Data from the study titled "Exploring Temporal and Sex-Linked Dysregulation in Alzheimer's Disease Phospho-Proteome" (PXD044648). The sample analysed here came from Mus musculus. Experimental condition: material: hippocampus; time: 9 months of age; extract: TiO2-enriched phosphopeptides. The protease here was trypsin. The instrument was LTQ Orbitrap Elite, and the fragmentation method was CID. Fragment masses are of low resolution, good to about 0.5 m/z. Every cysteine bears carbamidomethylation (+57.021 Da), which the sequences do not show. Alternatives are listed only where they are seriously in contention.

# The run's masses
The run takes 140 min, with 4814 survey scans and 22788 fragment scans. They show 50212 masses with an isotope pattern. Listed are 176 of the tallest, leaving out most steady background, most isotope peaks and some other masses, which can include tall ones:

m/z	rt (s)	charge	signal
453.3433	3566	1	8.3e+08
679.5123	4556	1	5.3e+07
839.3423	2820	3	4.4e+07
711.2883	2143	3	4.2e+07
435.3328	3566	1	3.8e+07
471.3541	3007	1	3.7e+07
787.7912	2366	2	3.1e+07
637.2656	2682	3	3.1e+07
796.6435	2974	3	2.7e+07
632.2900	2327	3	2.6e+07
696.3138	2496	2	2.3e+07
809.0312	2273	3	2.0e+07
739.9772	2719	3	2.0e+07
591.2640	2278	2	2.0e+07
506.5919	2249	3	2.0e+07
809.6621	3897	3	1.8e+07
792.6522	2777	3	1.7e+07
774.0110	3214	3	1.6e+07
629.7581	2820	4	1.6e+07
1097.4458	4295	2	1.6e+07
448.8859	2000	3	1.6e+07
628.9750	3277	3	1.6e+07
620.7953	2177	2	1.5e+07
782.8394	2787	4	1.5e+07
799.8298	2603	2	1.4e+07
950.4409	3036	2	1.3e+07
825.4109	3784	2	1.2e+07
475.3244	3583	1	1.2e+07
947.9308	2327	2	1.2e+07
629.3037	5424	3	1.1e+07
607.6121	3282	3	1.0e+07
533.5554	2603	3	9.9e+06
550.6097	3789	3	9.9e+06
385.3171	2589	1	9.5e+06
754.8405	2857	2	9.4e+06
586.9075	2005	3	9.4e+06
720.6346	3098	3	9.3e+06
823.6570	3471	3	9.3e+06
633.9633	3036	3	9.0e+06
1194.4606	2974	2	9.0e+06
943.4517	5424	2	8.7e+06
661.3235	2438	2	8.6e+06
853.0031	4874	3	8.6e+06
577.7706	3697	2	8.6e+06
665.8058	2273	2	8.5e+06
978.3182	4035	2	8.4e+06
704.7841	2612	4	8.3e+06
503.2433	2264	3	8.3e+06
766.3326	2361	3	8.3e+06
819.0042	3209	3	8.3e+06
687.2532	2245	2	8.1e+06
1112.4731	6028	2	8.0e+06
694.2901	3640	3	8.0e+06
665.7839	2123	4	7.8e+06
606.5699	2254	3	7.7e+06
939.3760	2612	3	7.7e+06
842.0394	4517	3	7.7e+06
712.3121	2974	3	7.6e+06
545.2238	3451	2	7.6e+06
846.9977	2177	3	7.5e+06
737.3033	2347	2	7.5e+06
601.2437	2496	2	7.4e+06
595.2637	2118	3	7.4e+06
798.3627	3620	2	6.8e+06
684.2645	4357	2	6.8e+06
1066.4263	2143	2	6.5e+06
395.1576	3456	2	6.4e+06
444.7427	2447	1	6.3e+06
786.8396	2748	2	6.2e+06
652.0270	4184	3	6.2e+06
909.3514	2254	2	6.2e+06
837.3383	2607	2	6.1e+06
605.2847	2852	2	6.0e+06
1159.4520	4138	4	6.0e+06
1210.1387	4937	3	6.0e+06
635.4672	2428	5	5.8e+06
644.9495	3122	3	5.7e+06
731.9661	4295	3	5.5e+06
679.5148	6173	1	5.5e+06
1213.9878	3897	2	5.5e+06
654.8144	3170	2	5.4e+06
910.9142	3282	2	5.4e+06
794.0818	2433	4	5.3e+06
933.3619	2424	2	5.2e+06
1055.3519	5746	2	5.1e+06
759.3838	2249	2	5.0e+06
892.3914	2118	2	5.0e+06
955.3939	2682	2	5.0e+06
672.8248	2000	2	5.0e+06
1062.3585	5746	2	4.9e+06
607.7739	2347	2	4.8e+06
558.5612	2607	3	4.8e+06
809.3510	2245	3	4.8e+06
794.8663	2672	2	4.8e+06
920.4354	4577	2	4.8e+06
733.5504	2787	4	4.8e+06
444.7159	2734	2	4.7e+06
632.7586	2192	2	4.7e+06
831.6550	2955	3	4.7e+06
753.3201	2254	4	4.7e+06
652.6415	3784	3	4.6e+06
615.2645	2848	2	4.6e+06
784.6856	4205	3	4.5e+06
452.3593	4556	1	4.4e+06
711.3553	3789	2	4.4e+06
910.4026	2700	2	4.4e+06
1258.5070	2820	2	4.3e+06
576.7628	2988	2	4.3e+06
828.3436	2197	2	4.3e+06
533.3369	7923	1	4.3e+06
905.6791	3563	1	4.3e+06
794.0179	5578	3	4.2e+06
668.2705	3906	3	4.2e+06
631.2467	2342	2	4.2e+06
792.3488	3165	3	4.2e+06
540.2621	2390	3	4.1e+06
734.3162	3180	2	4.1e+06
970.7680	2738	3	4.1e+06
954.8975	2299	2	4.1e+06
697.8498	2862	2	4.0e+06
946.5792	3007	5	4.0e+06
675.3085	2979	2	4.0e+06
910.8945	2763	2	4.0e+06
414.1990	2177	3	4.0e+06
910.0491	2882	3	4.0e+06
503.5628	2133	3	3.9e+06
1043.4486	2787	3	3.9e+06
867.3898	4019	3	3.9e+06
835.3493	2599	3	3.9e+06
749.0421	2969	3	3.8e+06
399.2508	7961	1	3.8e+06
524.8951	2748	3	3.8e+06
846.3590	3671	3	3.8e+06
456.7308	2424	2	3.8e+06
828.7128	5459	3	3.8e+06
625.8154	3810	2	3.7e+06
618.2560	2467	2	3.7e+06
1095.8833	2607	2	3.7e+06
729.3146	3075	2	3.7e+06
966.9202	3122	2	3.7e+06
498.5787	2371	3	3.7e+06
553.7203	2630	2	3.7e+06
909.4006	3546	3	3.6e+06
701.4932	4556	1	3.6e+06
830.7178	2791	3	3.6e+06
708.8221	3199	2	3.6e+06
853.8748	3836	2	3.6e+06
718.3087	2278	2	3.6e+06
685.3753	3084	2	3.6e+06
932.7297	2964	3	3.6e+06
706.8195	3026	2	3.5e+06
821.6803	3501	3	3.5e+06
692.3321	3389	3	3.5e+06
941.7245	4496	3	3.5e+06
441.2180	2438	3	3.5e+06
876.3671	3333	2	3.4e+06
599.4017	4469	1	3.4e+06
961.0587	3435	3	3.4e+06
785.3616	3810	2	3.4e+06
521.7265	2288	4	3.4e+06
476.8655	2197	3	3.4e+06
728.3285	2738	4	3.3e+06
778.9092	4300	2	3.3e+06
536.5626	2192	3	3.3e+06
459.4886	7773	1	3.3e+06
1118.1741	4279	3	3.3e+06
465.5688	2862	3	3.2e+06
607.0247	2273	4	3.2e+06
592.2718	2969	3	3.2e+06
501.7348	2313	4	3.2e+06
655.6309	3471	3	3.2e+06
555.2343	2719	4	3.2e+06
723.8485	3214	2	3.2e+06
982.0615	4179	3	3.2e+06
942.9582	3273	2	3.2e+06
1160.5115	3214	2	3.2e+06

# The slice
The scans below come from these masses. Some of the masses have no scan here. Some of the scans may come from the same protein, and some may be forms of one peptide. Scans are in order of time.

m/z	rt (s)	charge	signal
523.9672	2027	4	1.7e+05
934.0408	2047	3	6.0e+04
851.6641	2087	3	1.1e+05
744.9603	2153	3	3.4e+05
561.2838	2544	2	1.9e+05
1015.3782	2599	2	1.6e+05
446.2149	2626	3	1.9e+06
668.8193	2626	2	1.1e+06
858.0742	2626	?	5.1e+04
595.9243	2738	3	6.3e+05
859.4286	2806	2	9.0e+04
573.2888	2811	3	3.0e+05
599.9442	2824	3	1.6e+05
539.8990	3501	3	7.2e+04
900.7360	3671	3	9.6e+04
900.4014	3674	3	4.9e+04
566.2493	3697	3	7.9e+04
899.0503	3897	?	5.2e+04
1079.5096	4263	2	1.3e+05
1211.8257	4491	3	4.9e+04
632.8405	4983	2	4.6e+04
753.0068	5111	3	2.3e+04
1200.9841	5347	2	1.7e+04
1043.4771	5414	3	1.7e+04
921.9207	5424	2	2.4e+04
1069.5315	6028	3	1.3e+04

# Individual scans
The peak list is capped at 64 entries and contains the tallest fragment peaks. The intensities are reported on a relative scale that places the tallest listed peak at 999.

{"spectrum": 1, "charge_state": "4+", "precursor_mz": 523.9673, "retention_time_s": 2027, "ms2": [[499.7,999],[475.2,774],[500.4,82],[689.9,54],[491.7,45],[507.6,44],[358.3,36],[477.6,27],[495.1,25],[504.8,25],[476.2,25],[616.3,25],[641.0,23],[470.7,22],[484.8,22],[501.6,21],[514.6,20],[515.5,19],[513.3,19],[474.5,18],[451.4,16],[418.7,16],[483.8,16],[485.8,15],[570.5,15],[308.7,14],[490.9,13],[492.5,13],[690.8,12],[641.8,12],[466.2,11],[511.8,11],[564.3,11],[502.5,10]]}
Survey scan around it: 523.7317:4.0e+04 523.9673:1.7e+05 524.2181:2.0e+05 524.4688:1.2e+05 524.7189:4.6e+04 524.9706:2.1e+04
Ions assigned:
616.3	y5
499.7	prec-98^4
ID: REGKEDEAS[+79.9663]T[+79.9663]DVDEKPK
Confidence: 90%
Not ruled out: n/a

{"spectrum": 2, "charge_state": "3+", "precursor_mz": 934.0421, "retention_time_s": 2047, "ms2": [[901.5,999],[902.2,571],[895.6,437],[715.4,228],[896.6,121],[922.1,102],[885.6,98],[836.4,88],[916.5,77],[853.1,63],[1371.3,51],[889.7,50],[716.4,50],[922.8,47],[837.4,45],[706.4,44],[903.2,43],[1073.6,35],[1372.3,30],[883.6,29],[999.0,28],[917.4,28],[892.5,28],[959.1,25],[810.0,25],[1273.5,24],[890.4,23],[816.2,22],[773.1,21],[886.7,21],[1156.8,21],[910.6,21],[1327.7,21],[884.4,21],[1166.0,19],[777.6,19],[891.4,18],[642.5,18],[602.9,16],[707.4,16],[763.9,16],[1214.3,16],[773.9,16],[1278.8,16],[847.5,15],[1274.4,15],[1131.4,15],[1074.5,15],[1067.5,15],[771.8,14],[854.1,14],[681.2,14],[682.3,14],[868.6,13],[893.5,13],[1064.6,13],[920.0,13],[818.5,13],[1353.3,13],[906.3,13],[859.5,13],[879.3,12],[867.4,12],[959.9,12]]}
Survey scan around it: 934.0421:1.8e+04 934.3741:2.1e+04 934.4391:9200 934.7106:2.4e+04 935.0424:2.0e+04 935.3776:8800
Ions assigned:
715.4	y13^2
773.1	y14^2 +D
959.1	y17^2 +DEK
1073.6	y19^2 +ND
1371.3	b12
1327.7	b24^2
885.6	b24^3
1273.5	b12-98
1274.4	b12-98+i
ID: GSLDS[+79.9663]DNDDEKDPQHSSNATHHADK
Confidence: 60%
Not ruled out: GS[+79.9663]LDSDNDDEKDPQHSSNATHHADK (confidence 35%)

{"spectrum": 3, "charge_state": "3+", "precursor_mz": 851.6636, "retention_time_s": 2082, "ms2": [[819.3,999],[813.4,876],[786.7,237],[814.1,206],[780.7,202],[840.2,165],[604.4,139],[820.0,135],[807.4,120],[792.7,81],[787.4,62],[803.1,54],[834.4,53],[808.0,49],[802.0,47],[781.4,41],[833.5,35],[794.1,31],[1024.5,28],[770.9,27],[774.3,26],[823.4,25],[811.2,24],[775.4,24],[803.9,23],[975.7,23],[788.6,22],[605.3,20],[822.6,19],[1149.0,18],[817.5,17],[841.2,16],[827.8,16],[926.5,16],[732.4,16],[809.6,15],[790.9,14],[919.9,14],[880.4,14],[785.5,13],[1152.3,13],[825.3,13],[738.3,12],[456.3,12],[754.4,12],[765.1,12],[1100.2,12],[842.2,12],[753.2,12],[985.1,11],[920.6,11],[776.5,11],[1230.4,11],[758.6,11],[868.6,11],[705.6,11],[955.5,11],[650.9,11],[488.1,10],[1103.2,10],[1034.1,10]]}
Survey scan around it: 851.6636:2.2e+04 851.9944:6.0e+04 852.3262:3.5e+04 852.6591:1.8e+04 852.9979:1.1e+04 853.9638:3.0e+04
Ions assigned:
604.4	y11^2
770.9	y20^3
814.1	y21^3 +E
811.2	b7
1024.5	y18-18^2
820.0	b14-98^2
819.3	prec-98^3
ID: NEEDEGHS[+79.9663]NSS[+79.9663]PRHTEAAAAQR
Confidence: 50%
Not ruled out: NEEDEGHSNS[+79.9663]S[+79.9663]PRHTEAAAAQR (confidence 25%); NEEDEGHS[+79.9663]NS[+79.9663]SPRHTEAAAAQR (confidence 10%)

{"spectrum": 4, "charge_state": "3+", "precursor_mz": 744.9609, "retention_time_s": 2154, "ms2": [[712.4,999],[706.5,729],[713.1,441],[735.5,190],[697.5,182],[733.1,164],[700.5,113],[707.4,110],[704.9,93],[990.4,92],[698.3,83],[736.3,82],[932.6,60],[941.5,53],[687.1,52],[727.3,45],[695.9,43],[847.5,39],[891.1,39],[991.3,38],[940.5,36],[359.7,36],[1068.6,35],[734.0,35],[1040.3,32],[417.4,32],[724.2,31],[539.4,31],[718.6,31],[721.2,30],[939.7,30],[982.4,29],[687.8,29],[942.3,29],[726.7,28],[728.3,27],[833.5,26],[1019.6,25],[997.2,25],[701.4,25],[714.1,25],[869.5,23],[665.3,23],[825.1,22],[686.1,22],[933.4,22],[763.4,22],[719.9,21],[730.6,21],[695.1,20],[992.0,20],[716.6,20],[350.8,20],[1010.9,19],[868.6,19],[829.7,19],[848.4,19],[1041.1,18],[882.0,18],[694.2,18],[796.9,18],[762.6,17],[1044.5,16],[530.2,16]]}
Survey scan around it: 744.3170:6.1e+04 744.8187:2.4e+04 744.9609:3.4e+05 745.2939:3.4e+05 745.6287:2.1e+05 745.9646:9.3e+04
Ions assigned:
833.5	y7
704.9	y12^2
990.4	y17^2
1068.6	y19^2 +GV
847.5	y15-98^2
891.1	y16-98^2
941.5	y17-98^2
1019.6	y19-98^2
727.3	b8-98
700.5	y6-18 or b13^2
712.4	prec-98^3
728.3	b8-98+i
ID: PGVTSTS[+79.9663]DSEDEDDQEGEKK
Confidence: 50%
Not ruled out: PGVTSTSDS[+79.9663]EDEDDQEGEKK (confidence 20%); PGVTS[+79.9663]TSDSEDEDDQEGEKK (confidence 15%); PGVTST[+79.9663]SDSEDEDDQEGEKK (confidence 10%)

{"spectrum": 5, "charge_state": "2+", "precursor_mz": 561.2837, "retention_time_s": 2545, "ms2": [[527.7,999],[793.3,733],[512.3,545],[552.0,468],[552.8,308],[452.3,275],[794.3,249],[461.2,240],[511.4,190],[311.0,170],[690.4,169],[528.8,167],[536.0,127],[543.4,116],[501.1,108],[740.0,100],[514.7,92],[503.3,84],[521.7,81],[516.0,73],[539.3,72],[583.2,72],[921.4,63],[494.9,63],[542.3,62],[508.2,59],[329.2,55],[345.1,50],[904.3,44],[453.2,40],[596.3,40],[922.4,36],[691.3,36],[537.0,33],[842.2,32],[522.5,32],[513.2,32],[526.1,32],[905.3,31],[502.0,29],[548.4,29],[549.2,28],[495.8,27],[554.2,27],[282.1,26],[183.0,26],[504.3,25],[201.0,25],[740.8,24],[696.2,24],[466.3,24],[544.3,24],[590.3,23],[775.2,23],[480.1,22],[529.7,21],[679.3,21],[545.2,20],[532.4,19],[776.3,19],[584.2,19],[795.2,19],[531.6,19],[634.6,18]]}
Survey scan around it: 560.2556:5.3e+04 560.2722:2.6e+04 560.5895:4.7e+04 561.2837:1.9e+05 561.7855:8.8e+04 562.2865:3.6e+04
Ions assigned:
345.1	y3 +PTK
526.1	y4 +T[+79.9663]
583.2	y5 +G
696.2	y6 +L
793.3	y7 +P
921.4	y8 +Q
461.2	y8^2
201.0	b2 +VT
329.2	b3 +Q
539.3	b5 +PL
596.3	b6 +G
508.2	y4-18
904.3	y8-17
452.3	y8-18^2
183.0	b2-18
311.0	b3-18
512.3	prec-98^2
552.0	prec-18^2
584.2	y5+i
794.3	y7+i
905.3	y8-17+i
922.4	y8+i
ID: VTQPLGT[+79.9663]PTK
Confidence: 95%
Not ruled out: n/a

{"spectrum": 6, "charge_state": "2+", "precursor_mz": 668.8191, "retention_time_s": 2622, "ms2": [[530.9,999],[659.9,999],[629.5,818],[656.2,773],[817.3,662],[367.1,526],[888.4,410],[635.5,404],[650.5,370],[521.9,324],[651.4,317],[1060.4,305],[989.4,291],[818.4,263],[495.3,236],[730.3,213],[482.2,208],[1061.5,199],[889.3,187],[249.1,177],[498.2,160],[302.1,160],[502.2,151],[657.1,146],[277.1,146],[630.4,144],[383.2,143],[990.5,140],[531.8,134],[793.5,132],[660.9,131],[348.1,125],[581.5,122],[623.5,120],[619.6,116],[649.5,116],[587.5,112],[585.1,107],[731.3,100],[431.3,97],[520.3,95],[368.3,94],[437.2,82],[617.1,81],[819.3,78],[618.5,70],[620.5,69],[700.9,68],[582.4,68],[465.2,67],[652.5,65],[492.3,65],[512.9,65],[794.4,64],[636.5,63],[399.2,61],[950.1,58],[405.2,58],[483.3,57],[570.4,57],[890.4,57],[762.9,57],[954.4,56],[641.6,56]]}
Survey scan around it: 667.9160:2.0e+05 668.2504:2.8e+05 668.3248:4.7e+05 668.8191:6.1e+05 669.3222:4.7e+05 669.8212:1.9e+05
Ions assigned:
383.2	y3 +HAR
498.2	y4 +D
730.3	y6 +TM
817.3	y7 +S
888.4	y8 +A
989.4	y9 +T
495.3	y9^2
1060.4	y10 +A
530.9	y10^2
587.5	y11^2 +L
277.1	b2 +YL
348.1	b3 +A
520.3	b5 +TA
954.4	b9
431.3	b4-18
502.2	b5-18
249.1	a2
492.3	a5
659.9	prec-18^2
731.3	y6+i
818.4	y7+i
889.3	y8+i
990.5	y9+i
1061.5	y10+i
ID: YLATASTMDHAR
Confidence: 99%
Not ruled out: n/a

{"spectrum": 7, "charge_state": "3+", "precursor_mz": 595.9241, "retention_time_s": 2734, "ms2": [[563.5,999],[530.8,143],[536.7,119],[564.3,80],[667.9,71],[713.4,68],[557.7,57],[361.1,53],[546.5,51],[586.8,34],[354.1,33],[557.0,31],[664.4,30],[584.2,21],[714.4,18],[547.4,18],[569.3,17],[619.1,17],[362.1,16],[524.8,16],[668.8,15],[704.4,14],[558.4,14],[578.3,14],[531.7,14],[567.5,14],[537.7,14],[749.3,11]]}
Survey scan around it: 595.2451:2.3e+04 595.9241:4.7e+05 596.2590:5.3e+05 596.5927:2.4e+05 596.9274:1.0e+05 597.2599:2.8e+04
Ions assigned:
361.1	y2 +WR
667.9	y10^2
713.4	b12^2
354.1	b4-98
664.4	b12-98^2
563.5	prec-98^3
362.1	y2+i
ID: RGAS[+79.9663]PSRHS[+79.9663]ISEWR
Confidence: 25%
Not ruled out: RGAS[+79.9663]PSRHSIS[+79.9663]EWR (confidence 20%); RGAS[+79.9663]PS[+79.9663]RHSISEWR (confidence 10%)

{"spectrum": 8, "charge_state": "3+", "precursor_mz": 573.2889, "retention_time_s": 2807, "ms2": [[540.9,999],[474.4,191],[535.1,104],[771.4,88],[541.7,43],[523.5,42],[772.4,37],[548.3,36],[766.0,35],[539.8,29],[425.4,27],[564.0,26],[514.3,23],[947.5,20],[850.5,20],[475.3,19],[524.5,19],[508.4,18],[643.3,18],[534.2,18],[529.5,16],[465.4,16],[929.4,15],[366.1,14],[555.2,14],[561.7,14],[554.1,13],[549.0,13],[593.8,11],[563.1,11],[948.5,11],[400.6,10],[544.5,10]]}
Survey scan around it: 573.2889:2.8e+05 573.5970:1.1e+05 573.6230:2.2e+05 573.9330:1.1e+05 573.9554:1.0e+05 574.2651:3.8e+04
Ions assigned:
514.3	b4
771.4	b6 +EQ
425.4	y8-98^2
474.4	y8^2 or b8-18^2
540.9	prec-98^3
ID: RLEDEQPPTLS[+79.9663]PKK
Confidence: 75%
Not ruled out: RLEDEQPPT[+79.9663]LSPKK (confidence 10%)

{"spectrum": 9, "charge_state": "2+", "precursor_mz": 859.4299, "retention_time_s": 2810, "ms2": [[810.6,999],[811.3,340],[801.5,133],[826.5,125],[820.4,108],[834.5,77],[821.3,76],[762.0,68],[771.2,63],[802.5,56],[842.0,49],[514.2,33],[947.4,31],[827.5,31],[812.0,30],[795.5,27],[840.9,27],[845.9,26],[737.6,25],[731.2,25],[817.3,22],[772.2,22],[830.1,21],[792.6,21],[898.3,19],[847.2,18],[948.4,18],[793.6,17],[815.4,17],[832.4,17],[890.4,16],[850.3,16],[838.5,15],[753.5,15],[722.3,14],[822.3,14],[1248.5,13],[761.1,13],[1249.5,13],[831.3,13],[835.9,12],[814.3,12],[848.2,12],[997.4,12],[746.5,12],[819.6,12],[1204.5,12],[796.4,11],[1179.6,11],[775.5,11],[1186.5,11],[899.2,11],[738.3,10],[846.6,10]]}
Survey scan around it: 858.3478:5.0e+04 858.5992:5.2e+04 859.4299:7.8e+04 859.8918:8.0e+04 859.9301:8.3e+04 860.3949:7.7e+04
Ions assigned:
514.2	b4
771.2	b6 +EQ
737.6	b13-98^2
810.6	prec-98^2
772.2	b6+i
ID: RLEDEQPPTLS[+79.9663]PKK
Confidence: 98%
Not ruled out: n/a

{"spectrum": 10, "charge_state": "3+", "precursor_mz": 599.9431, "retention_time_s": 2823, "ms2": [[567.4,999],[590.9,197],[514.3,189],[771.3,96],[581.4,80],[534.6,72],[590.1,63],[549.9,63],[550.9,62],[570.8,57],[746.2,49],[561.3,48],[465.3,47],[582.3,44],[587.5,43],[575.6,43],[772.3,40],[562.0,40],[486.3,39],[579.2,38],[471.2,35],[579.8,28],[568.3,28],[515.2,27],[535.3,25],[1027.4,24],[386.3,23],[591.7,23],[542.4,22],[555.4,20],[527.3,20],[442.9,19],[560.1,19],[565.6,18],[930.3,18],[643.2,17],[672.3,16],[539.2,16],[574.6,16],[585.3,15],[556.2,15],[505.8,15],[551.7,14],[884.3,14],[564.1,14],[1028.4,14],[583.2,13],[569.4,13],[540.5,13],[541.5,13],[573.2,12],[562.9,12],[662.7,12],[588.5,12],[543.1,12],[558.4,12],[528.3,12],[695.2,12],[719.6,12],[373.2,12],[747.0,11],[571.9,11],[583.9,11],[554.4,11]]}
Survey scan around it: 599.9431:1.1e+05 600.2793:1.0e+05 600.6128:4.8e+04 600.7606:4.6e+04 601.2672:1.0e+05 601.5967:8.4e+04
Ions assigned:
1027.4	y8
771.3	b6
465.3	y8-98^2
581.4	b10-98^2
514.3	b4 or y8^2
567.4	prec-98^3
1028.4	y8+i
ID: RLEDEQPPT[+79.9663]LS[+79.9663]PKK
Confidence: 98%
Not ruled out: n/a

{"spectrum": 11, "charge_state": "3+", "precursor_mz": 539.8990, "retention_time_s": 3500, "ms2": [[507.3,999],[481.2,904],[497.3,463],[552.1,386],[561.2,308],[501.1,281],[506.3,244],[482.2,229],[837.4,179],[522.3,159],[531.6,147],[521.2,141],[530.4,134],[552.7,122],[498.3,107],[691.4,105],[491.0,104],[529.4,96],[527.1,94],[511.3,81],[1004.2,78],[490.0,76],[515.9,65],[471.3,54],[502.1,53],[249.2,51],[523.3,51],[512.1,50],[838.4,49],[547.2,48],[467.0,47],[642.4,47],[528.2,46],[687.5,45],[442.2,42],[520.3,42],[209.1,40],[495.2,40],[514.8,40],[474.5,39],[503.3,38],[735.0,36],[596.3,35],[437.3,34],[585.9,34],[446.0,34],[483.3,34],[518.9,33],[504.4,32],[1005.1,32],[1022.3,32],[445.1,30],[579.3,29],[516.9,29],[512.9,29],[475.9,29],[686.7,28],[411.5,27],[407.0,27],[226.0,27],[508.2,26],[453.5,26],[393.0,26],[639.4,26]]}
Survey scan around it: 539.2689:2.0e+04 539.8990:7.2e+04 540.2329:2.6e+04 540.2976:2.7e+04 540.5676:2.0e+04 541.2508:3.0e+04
Ions assigned:
497.3	y5
596.3	y6 +V
1022.3	b9
561.2	b10^2 +V
481.2	y9-18^2
837.4	b8-98
552.1	b10-18^2
507.3	prec-98^3
498.3	y5+i
838.4	b8-98+i
ID: S[+79.9663]AAESIS[+79.9663]ESVPVGPK
Confidence: 45%
Not ruled out: SAAES[+79.9663]IS[+79.9663]ESVPVGPK (confidence 15%); S[+79.9663]AAESISES[+79.9663]VPVGPK (confidence 15%); S[+79.9663]AAES[+79.9663]ISESVPVGPK (confidence 5%)

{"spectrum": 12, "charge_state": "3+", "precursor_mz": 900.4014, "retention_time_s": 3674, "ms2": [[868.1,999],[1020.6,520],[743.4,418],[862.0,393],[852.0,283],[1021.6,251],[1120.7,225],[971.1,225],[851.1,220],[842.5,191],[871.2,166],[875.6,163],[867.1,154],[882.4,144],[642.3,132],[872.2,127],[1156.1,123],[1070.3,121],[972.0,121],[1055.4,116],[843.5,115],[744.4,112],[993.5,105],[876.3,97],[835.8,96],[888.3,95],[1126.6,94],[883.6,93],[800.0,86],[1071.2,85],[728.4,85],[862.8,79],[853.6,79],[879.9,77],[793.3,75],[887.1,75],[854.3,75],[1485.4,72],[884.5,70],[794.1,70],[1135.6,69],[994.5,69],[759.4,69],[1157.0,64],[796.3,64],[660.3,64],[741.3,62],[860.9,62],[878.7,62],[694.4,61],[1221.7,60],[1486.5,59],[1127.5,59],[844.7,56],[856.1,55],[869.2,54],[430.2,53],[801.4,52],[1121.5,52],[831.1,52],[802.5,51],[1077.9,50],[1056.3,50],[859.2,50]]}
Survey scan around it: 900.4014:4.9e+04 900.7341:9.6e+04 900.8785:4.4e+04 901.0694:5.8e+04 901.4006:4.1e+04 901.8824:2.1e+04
Ions assigned:
430.2	y4
793.3	y7 +S[+79.9663]PV
993.5	y9 +VT
971.1	y17^2
1020.6	y18^2 +V
1070.3	y19^2 +V
1120.7	y20^2 +T
1156.1	y21^2 +A
1221.7	y22^2 +M
660.3	b7
759.4	b8 +V
1135.6	b21^2
796.3	y8-98
876.3	y8-18
642.3	b7-18
741.3	b8-18
1126.6	b21-18^2
868.1	prec-98^3
994.5	y9+i
ID: GEAMATVVKPEES[+79.9663]PAEVTS[+79.9663]PVGPEK
Confidence: 95%
Not ruled out: n/a

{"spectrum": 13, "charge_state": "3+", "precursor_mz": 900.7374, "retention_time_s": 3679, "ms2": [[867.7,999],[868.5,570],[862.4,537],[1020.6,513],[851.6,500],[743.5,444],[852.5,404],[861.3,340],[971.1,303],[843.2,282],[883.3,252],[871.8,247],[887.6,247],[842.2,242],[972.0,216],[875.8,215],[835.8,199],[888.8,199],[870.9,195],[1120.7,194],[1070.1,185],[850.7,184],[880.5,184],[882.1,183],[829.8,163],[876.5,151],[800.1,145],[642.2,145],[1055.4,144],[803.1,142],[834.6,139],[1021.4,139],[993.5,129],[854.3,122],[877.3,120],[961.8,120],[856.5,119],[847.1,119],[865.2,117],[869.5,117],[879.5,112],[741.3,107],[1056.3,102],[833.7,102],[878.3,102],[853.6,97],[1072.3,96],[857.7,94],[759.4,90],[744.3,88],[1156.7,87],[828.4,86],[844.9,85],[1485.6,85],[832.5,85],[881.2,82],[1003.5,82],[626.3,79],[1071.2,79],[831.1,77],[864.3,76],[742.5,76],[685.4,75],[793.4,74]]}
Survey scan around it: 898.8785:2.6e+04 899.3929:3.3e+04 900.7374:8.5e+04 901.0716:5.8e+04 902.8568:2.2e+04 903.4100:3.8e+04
Ions assigned:
626.3	y6
793.4	y7 +S[+79.9663]
993.5	y9 +VT
971.1	y17^2
1020.6	y18^2 +V
1070.1	y19^2 +V
1120.7	y20^2 +T
759.4	b8
887.6	b9 +K
854.3	b16^2 or b17-98^2
867.7	prec-98^3
ID: GEAMATVVKPEES[+79.9663]PAEVTS[+79.9663]PVGPEK with an M+1 precursor
Confidence: 85%
Not ruled out: n/a

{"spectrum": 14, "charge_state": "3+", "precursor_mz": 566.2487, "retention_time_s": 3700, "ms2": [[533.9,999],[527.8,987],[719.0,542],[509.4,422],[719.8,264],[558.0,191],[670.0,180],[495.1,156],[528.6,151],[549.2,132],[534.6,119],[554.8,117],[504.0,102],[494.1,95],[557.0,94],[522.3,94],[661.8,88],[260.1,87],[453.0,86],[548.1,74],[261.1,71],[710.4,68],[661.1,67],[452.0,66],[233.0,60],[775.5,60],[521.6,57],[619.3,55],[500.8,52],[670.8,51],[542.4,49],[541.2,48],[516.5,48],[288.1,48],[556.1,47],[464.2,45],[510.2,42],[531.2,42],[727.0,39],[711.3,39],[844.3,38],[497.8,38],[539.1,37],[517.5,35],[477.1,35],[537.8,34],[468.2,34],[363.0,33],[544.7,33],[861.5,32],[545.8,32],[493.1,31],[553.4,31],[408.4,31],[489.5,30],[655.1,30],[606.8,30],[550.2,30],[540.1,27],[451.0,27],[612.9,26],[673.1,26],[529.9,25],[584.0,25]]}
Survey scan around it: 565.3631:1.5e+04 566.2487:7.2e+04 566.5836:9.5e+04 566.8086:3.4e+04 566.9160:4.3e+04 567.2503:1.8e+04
Ions assigned:
260.1	y2 +IK
719.0	y11^2
670.0	y11-98^2
661.8	y10^2 or b10^2
533.9	prec-98^3
ID: FLNRSS[+79.9663]QES[+79.9663]LDIK
Confidence: 70%
Not ruled out: FLNRS[+79.9663]SQES[+79.9663]LDIK (confidence 25%)

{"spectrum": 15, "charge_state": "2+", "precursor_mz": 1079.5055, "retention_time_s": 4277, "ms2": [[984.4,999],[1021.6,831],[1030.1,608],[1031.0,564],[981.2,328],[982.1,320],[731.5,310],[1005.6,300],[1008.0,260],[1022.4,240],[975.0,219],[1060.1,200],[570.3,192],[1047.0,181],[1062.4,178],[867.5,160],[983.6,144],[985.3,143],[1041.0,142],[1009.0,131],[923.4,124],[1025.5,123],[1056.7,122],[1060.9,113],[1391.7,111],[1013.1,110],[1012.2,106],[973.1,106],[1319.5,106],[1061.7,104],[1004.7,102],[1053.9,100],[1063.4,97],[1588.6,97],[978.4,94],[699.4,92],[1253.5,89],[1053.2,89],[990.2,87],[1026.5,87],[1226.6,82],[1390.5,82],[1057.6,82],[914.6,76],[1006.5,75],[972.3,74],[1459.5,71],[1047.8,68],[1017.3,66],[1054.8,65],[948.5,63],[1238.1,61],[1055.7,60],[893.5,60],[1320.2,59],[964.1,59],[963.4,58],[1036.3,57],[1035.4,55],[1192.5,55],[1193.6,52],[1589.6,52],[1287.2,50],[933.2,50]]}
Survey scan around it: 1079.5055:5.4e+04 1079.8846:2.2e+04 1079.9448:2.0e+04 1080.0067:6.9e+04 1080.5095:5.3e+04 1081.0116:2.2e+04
Ions assigned:
570.3	y6
699.4	y7 +E
1025.5	y10 +PTQ
1192.5	y11 +S[+79.9663]
1390.5	y13 +PT
1588.6	b14
948.5	b9-18
1035.4	b10-98
1030.1	prec-98^2
1026.5	y10+i
1589.6	b14+i
ID: TLVLSSS[+79.9663]PTS[+79.9663]PTQEPLAAAK
Confidence: 45%
Not ruled out: TLVLS[+79.9663]SSPTS[+79.9663]PTQEPLAAAK (confidence 20%); TLVLSS[+79.9663]SPTS[+79.9663]PTQEPLAAAK (confidence 15%)

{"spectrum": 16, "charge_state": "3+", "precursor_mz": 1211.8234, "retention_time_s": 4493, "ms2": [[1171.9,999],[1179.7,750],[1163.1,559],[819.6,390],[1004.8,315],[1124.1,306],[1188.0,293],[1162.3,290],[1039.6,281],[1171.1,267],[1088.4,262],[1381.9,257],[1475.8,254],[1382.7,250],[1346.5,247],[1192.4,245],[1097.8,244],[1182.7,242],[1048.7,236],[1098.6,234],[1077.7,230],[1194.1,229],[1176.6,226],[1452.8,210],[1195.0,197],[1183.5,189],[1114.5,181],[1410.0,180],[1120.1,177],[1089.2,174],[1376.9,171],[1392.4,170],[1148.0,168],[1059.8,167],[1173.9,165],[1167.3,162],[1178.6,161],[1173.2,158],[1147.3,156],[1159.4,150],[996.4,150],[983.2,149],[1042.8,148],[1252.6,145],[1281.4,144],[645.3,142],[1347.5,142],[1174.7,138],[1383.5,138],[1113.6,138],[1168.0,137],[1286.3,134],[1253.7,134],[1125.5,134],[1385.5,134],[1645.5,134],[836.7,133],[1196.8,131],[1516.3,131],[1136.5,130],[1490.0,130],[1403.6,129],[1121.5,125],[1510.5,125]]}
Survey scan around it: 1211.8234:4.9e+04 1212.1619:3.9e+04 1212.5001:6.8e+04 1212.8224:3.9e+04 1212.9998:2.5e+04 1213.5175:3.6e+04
Ions assigned: none made
ID: not identified

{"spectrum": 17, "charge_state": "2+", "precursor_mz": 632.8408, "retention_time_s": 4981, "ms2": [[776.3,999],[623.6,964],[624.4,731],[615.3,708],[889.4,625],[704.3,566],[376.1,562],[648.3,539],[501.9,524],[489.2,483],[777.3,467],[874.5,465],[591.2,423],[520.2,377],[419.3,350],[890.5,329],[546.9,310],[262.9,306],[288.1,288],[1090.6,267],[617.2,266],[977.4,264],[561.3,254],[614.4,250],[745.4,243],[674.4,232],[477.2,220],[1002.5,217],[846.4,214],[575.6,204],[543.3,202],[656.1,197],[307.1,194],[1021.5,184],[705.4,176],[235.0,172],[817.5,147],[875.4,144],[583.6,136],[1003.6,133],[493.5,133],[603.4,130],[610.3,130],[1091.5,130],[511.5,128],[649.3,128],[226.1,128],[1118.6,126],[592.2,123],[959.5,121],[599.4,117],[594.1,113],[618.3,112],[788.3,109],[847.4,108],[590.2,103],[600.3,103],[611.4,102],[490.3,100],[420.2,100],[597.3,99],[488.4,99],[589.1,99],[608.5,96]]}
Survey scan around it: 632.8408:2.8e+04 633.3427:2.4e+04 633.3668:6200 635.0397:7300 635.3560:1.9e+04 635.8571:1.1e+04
Ions assigned:
288.1	y2 +LR
419.3	y3 +M
520.2	y4 +T
648.3	y5 +Q
776.3	y6 +Q
889.4	y7 +L
1002.5	y8 +L
501.9	y8^2
575.6	y9^2 +F
262.9	b2 +DF
376.1	b3 +L
489.2	b4 +L
617.2	b5 +Q
745.4	b6 +Q
846.4	b7 +T
977.4	b8 +M
1090.6	b9 +L
959.5	b8-18
235.0	a2
623.6	prec-18^2
420.2	y3+i
490.3	b4+i
618.3	b5+i
649.3	y5+i
777.3	y6+i
847.4	b7+i
890.5	y7+i
1003.6	y8+i
1091.5	b9+i
ID: DFLLQQTMLR
Confidence: 90%
Not ruled out: n/a

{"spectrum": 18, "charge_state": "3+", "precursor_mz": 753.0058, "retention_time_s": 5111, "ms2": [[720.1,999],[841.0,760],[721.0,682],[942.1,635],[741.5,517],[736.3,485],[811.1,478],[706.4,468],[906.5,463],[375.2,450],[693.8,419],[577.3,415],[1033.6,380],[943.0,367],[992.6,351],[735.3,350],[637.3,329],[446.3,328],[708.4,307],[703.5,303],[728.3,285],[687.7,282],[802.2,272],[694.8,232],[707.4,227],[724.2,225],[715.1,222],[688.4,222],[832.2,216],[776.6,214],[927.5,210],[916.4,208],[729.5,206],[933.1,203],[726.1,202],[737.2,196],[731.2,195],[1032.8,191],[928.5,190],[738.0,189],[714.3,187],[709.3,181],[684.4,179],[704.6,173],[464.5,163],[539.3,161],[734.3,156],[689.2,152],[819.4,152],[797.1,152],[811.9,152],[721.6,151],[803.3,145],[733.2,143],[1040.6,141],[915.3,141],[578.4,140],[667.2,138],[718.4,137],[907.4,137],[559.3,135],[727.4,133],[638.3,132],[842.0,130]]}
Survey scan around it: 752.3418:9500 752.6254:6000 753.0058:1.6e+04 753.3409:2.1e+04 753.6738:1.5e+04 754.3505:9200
Ions assigned:
375.2	y3 +TVR
446.3	y4 +A
577.3	y5 +M
706.4	y6 +E
819.4	y7 +L
811.1	y14^2
637.3	b6
776.6	b14^2
841.0	b15^2 +E
906.5	b16^2 +M
942.1	b17^2 +A
992.6	b18^2 +T
559.3	y5-18
688.4	y6-18
539.3	b6-98
727.4	b14-98^2
933.1	b17-18^2
578.4	y5+i
638.3	b6+i
707.4	y6+i
ID: TSS[+79.9663]PAIQNSVEDELEMATVR
Confidence: 60%
Not ruled out: TS[+79.9663]SPAIQNSVEDELEMATVR (confidence 15%); TSSPAIQNS[+79.9663]VEDELEMATVR (confidence 10%); T[+79.9663]SSPAIQNSVEDELEMATVR (confidence 5%)

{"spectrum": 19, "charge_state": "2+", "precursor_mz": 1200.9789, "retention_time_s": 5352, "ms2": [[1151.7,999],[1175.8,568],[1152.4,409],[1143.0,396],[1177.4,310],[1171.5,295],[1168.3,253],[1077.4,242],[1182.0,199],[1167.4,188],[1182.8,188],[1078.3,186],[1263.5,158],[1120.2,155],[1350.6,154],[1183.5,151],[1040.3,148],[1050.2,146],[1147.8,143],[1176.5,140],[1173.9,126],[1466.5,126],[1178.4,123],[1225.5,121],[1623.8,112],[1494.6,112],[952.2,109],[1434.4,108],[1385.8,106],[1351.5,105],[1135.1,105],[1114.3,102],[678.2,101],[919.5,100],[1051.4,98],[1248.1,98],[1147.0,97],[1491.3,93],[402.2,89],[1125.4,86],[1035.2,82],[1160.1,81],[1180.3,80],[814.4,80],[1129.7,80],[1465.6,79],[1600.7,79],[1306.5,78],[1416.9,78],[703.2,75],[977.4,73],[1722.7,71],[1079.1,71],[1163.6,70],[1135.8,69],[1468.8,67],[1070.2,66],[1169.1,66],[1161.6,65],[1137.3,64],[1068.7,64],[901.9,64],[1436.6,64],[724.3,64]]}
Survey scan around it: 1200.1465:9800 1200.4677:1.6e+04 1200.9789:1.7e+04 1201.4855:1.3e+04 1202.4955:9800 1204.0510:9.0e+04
Ions assigned:
402.2	y4
703.2	y7 +DAD
1077.4	y11
1263.5	y12 +W
1350.6	y13 +S
1465.6	y14 +D
1722.7	y17 +GSL
678.2	b5
1050.2	b9
1137.3	b10 +S
814.4	y8-18
724.3	b7-98
952.2	b9-98
1225.5	b11-98
1306.5	b11-17
919.5	y9 or y18^2
1151.7	prec-98^2
1051.4	b9+i
1078.3	y11+i
1351.5	y13+i
ID: S[+79.9663]FFTDGSLDSWGTSEDADAPSK with an M+1 precursor
Confidence: 75%
Not ruled out: SFFTDGS[+79.9663]LDSWGTSEDADAPSK with an M+1 precursor (confidence 10%); SFFT[+79.9663]DGSLDSWGTSEDADAPSK with an M+1 precursor (confidence 5%)

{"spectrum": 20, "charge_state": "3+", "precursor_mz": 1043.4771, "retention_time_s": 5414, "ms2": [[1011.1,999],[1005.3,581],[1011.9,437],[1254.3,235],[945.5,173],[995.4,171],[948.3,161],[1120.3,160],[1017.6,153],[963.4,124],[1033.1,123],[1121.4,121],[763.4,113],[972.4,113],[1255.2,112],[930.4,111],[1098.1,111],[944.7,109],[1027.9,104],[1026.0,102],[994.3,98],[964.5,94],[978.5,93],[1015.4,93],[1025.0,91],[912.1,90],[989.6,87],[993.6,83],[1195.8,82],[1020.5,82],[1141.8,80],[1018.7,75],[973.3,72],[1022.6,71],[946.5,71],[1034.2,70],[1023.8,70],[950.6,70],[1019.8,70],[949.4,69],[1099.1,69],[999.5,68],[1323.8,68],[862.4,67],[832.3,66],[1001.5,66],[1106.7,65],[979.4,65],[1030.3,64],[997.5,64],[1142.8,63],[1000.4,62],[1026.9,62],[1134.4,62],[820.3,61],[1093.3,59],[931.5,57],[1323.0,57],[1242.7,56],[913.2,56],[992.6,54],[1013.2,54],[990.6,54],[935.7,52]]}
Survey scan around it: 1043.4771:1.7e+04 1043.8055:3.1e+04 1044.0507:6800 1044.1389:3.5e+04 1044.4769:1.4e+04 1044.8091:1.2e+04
Ions assigned:
763.4	y6
862.4	y7 +V
993.6	y17^2
1141.8	y20^2 +AQP
1254.3	y22^2 +PQ
1005.3	b18^2
820.3	b8-98
948.3	b9-98
1020.5	b19-98^2
1011.1	prec-98^3
949.4	b9-98+i
ID: S[+79.9663]LSSS[+79.9663]PQAQPPRPAELSDEEVAELFQR
Confidence: 30%
Not ruled out: SLS[+79.9663]SS[+79.9663]PQAQPPRPAELSDEEVAELFQR (confidence 15%); SLSS[+79.9663]S[+79.9663]PQAQPPRPAELSDEEVAELFQR (confidence 15%); S[+79.9663]LS[+79.9663]SSPQAQPPRPAELSDEEVAELFQR (confidence 10%)

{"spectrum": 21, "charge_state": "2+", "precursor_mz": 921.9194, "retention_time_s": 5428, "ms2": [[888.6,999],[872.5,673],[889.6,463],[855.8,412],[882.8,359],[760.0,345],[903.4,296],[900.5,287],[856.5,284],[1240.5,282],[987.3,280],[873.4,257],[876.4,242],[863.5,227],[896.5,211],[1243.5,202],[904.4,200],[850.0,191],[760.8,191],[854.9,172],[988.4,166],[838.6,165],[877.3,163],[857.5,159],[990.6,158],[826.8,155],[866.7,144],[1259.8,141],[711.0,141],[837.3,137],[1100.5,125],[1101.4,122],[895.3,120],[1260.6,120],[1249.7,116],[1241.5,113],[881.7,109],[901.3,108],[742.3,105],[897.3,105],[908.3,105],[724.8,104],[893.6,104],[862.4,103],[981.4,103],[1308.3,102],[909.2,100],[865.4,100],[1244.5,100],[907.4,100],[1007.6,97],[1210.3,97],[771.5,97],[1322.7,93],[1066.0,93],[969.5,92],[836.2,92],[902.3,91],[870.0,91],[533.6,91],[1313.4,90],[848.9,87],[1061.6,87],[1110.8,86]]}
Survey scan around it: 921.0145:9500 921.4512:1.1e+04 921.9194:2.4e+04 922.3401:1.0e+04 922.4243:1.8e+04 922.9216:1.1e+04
Ions assigned:
771.5	y6
900.5	y7 +E
987.3	y8 +S
1100.5	y9 +L
742.3	b7
855.8	b8 +L
872.5	prec-98^2
901.3	y7+i
988.4	y8+i
ID: TGLEELVLSEMNS[+79.9663]PSR with an M+1 precursor
Confidence: 55%
Not ruled out: TGLEELVLSEMNSPS[+79.9663]R with an M+1 precursor (confidence 5%)

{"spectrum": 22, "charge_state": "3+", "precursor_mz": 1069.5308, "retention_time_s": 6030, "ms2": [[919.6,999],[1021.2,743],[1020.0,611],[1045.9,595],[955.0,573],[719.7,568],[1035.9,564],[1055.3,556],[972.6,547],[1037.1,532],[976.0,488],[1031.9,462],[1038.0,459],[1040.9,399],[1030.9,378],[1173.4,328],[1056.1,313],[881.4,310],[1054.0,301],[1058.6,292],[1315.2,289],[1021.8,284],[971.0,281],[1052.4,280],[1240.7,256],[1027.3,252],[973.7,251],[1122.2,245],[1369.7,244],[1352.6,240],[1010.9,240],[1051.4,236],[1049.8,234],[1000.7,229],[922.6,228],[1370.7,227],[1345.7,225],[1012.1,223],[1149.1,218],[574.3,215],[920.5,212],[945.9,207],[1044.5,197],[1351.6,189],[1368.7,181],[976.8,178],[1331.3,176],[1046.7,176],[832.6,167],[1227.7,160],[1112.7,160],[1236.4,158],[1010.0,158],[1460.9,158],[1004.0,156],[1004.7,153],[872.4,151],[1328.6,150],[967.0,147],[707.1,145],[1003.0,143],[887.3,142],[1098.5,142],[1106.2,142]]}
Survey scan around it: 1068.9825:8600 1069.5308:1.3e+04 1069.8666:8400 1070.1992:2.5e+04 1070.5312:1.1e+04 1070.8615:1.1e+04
Ions assigned:
574.3	y5
1236.4	y11
919.6	y16^2
976.0	y17^2 +I
1020.0	y18^2 +S
1055.3	y19^2 +A
1098.5	b11
1369.7	b14 +ASI
1106.2	y21-98^2
1370.7	b14+i
ID: VAPLATTEDSLASIPFIDEPTS[+79.9663]PSIDLQAK
Confidence: 70%
Not ruled out: VAPLATTEDSLASIPFIDEPTSPS[+79.9663]IDLQAK (confidence 10%); VAPLATTEDSLASIPFIDEPT[+79.9663]SPSIDLQAK (confidence 5%)

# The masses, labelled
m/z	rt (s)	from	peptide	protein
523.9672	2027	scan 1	REGKEDEAS[+79.9663]T[+79.9663]DVDEKPK	Slc16a1
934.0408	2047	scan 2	GSLDS[+79.9663]DNDDEKDPQHSSNATHHADK (site uncertain)	Slc4a4
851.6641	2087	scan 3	NEEDEGHS[+79.9663]NSS[+79.9663]PRHTEAAAAQR (site uncertain)	Hnrnpd
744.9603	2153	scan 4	PGVTSTS[+79.9663]DSEDEDDQEGEKK (site uncertain)	Psip1
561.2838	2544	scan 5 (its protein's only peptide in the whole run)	VTQPLGT[+79.9663]PTK	Nos1 (rests on one peptide)
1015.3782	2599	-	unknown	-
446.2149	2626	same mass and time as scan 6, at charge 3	YLATASTMDHAR	Mbp
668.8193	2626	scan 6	YLATASTMDHAR	Mbp
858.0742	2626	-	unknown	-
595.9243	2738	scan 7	RGAS[+79.9663]PSRHS[+79.9663]ISEWR (only a guess)	Pitpnm2, if the peptide is right
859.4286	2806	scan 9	RLEDEQPPTLS[+79.9663]PKK	Kcnma1
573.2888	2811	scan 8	RLEDEQPPTLS[+79.9663]PKK (site uncertain)	Kcnma1
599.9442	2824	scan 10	RLEDEQPPT[+79.9663]LS[+79.9663]PKK	Kcnma1
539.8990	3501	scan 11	S[+79.9663]AAESIS[+79.9663]ESVPVGPK (only a guess)	Usp5, if the peptide is right
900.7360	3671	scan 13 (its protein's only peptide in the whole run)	GEAMATVVKPEES[+79.9663]PAEVTS[+79.9663]PVGPEK with an M+1 precursor	Scaf4 (rests on one peptide)
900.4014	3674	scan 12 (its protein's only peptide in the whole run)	GEAMATVVKPEES[+79.9663]PAEVTS[+79.9663]PVGPEK	Scaf4 (rests on one peptide)
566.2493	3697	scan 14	FLNRSS[+79.9663]QES[+79.9663]LDIK (site uncertain)	Rps6kc1
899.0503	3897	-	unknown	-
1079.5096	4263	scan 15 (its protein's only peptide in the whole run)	TLVLSSS[+79.9663]PTS[+79.9663]PTQEPLAAAK (only a guess)	Rab3ip, if the peptide is right (rests on one peptide)
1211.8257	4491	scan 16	unknown	-
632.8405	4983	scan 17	DFLLQQTMLR	-
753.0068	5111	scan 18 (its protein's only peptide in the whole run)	TSS[+79.9663]PAIQNSVEDELEMATVR (site uncertain)	Kcnip4 (rests on one peptide)
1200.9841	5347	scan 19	S[+79.9663]FFTDGSLDSWGTSEDADAPSK with an M+1 precursor (site uncertain)	Arhgap23
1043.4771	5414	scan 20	S[+79.9663]LSSS[+79.9663]PQAQPPRPAELSDEEVAELFQR (only a guess)	Gripap1, if the peptide is right
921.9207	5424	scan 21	TGLEELVLSEMNS[+79.9663]PSR with an M+1 precursor (uncertain)	Gripap1, if the peptide is right
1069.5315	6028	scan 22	VAPLATTEDSLASIPFIDEPTS[+79.9663]PSIDLQAK (site uncertain)	Arhgap23

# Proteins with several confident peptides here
- Scans 19 and 22: 2 peptides of Rho GTPase-activating protein 23 (Arhgap23, Q69ZH9). These scans cover residues 529-558 and 649-670 of its 1483 residues.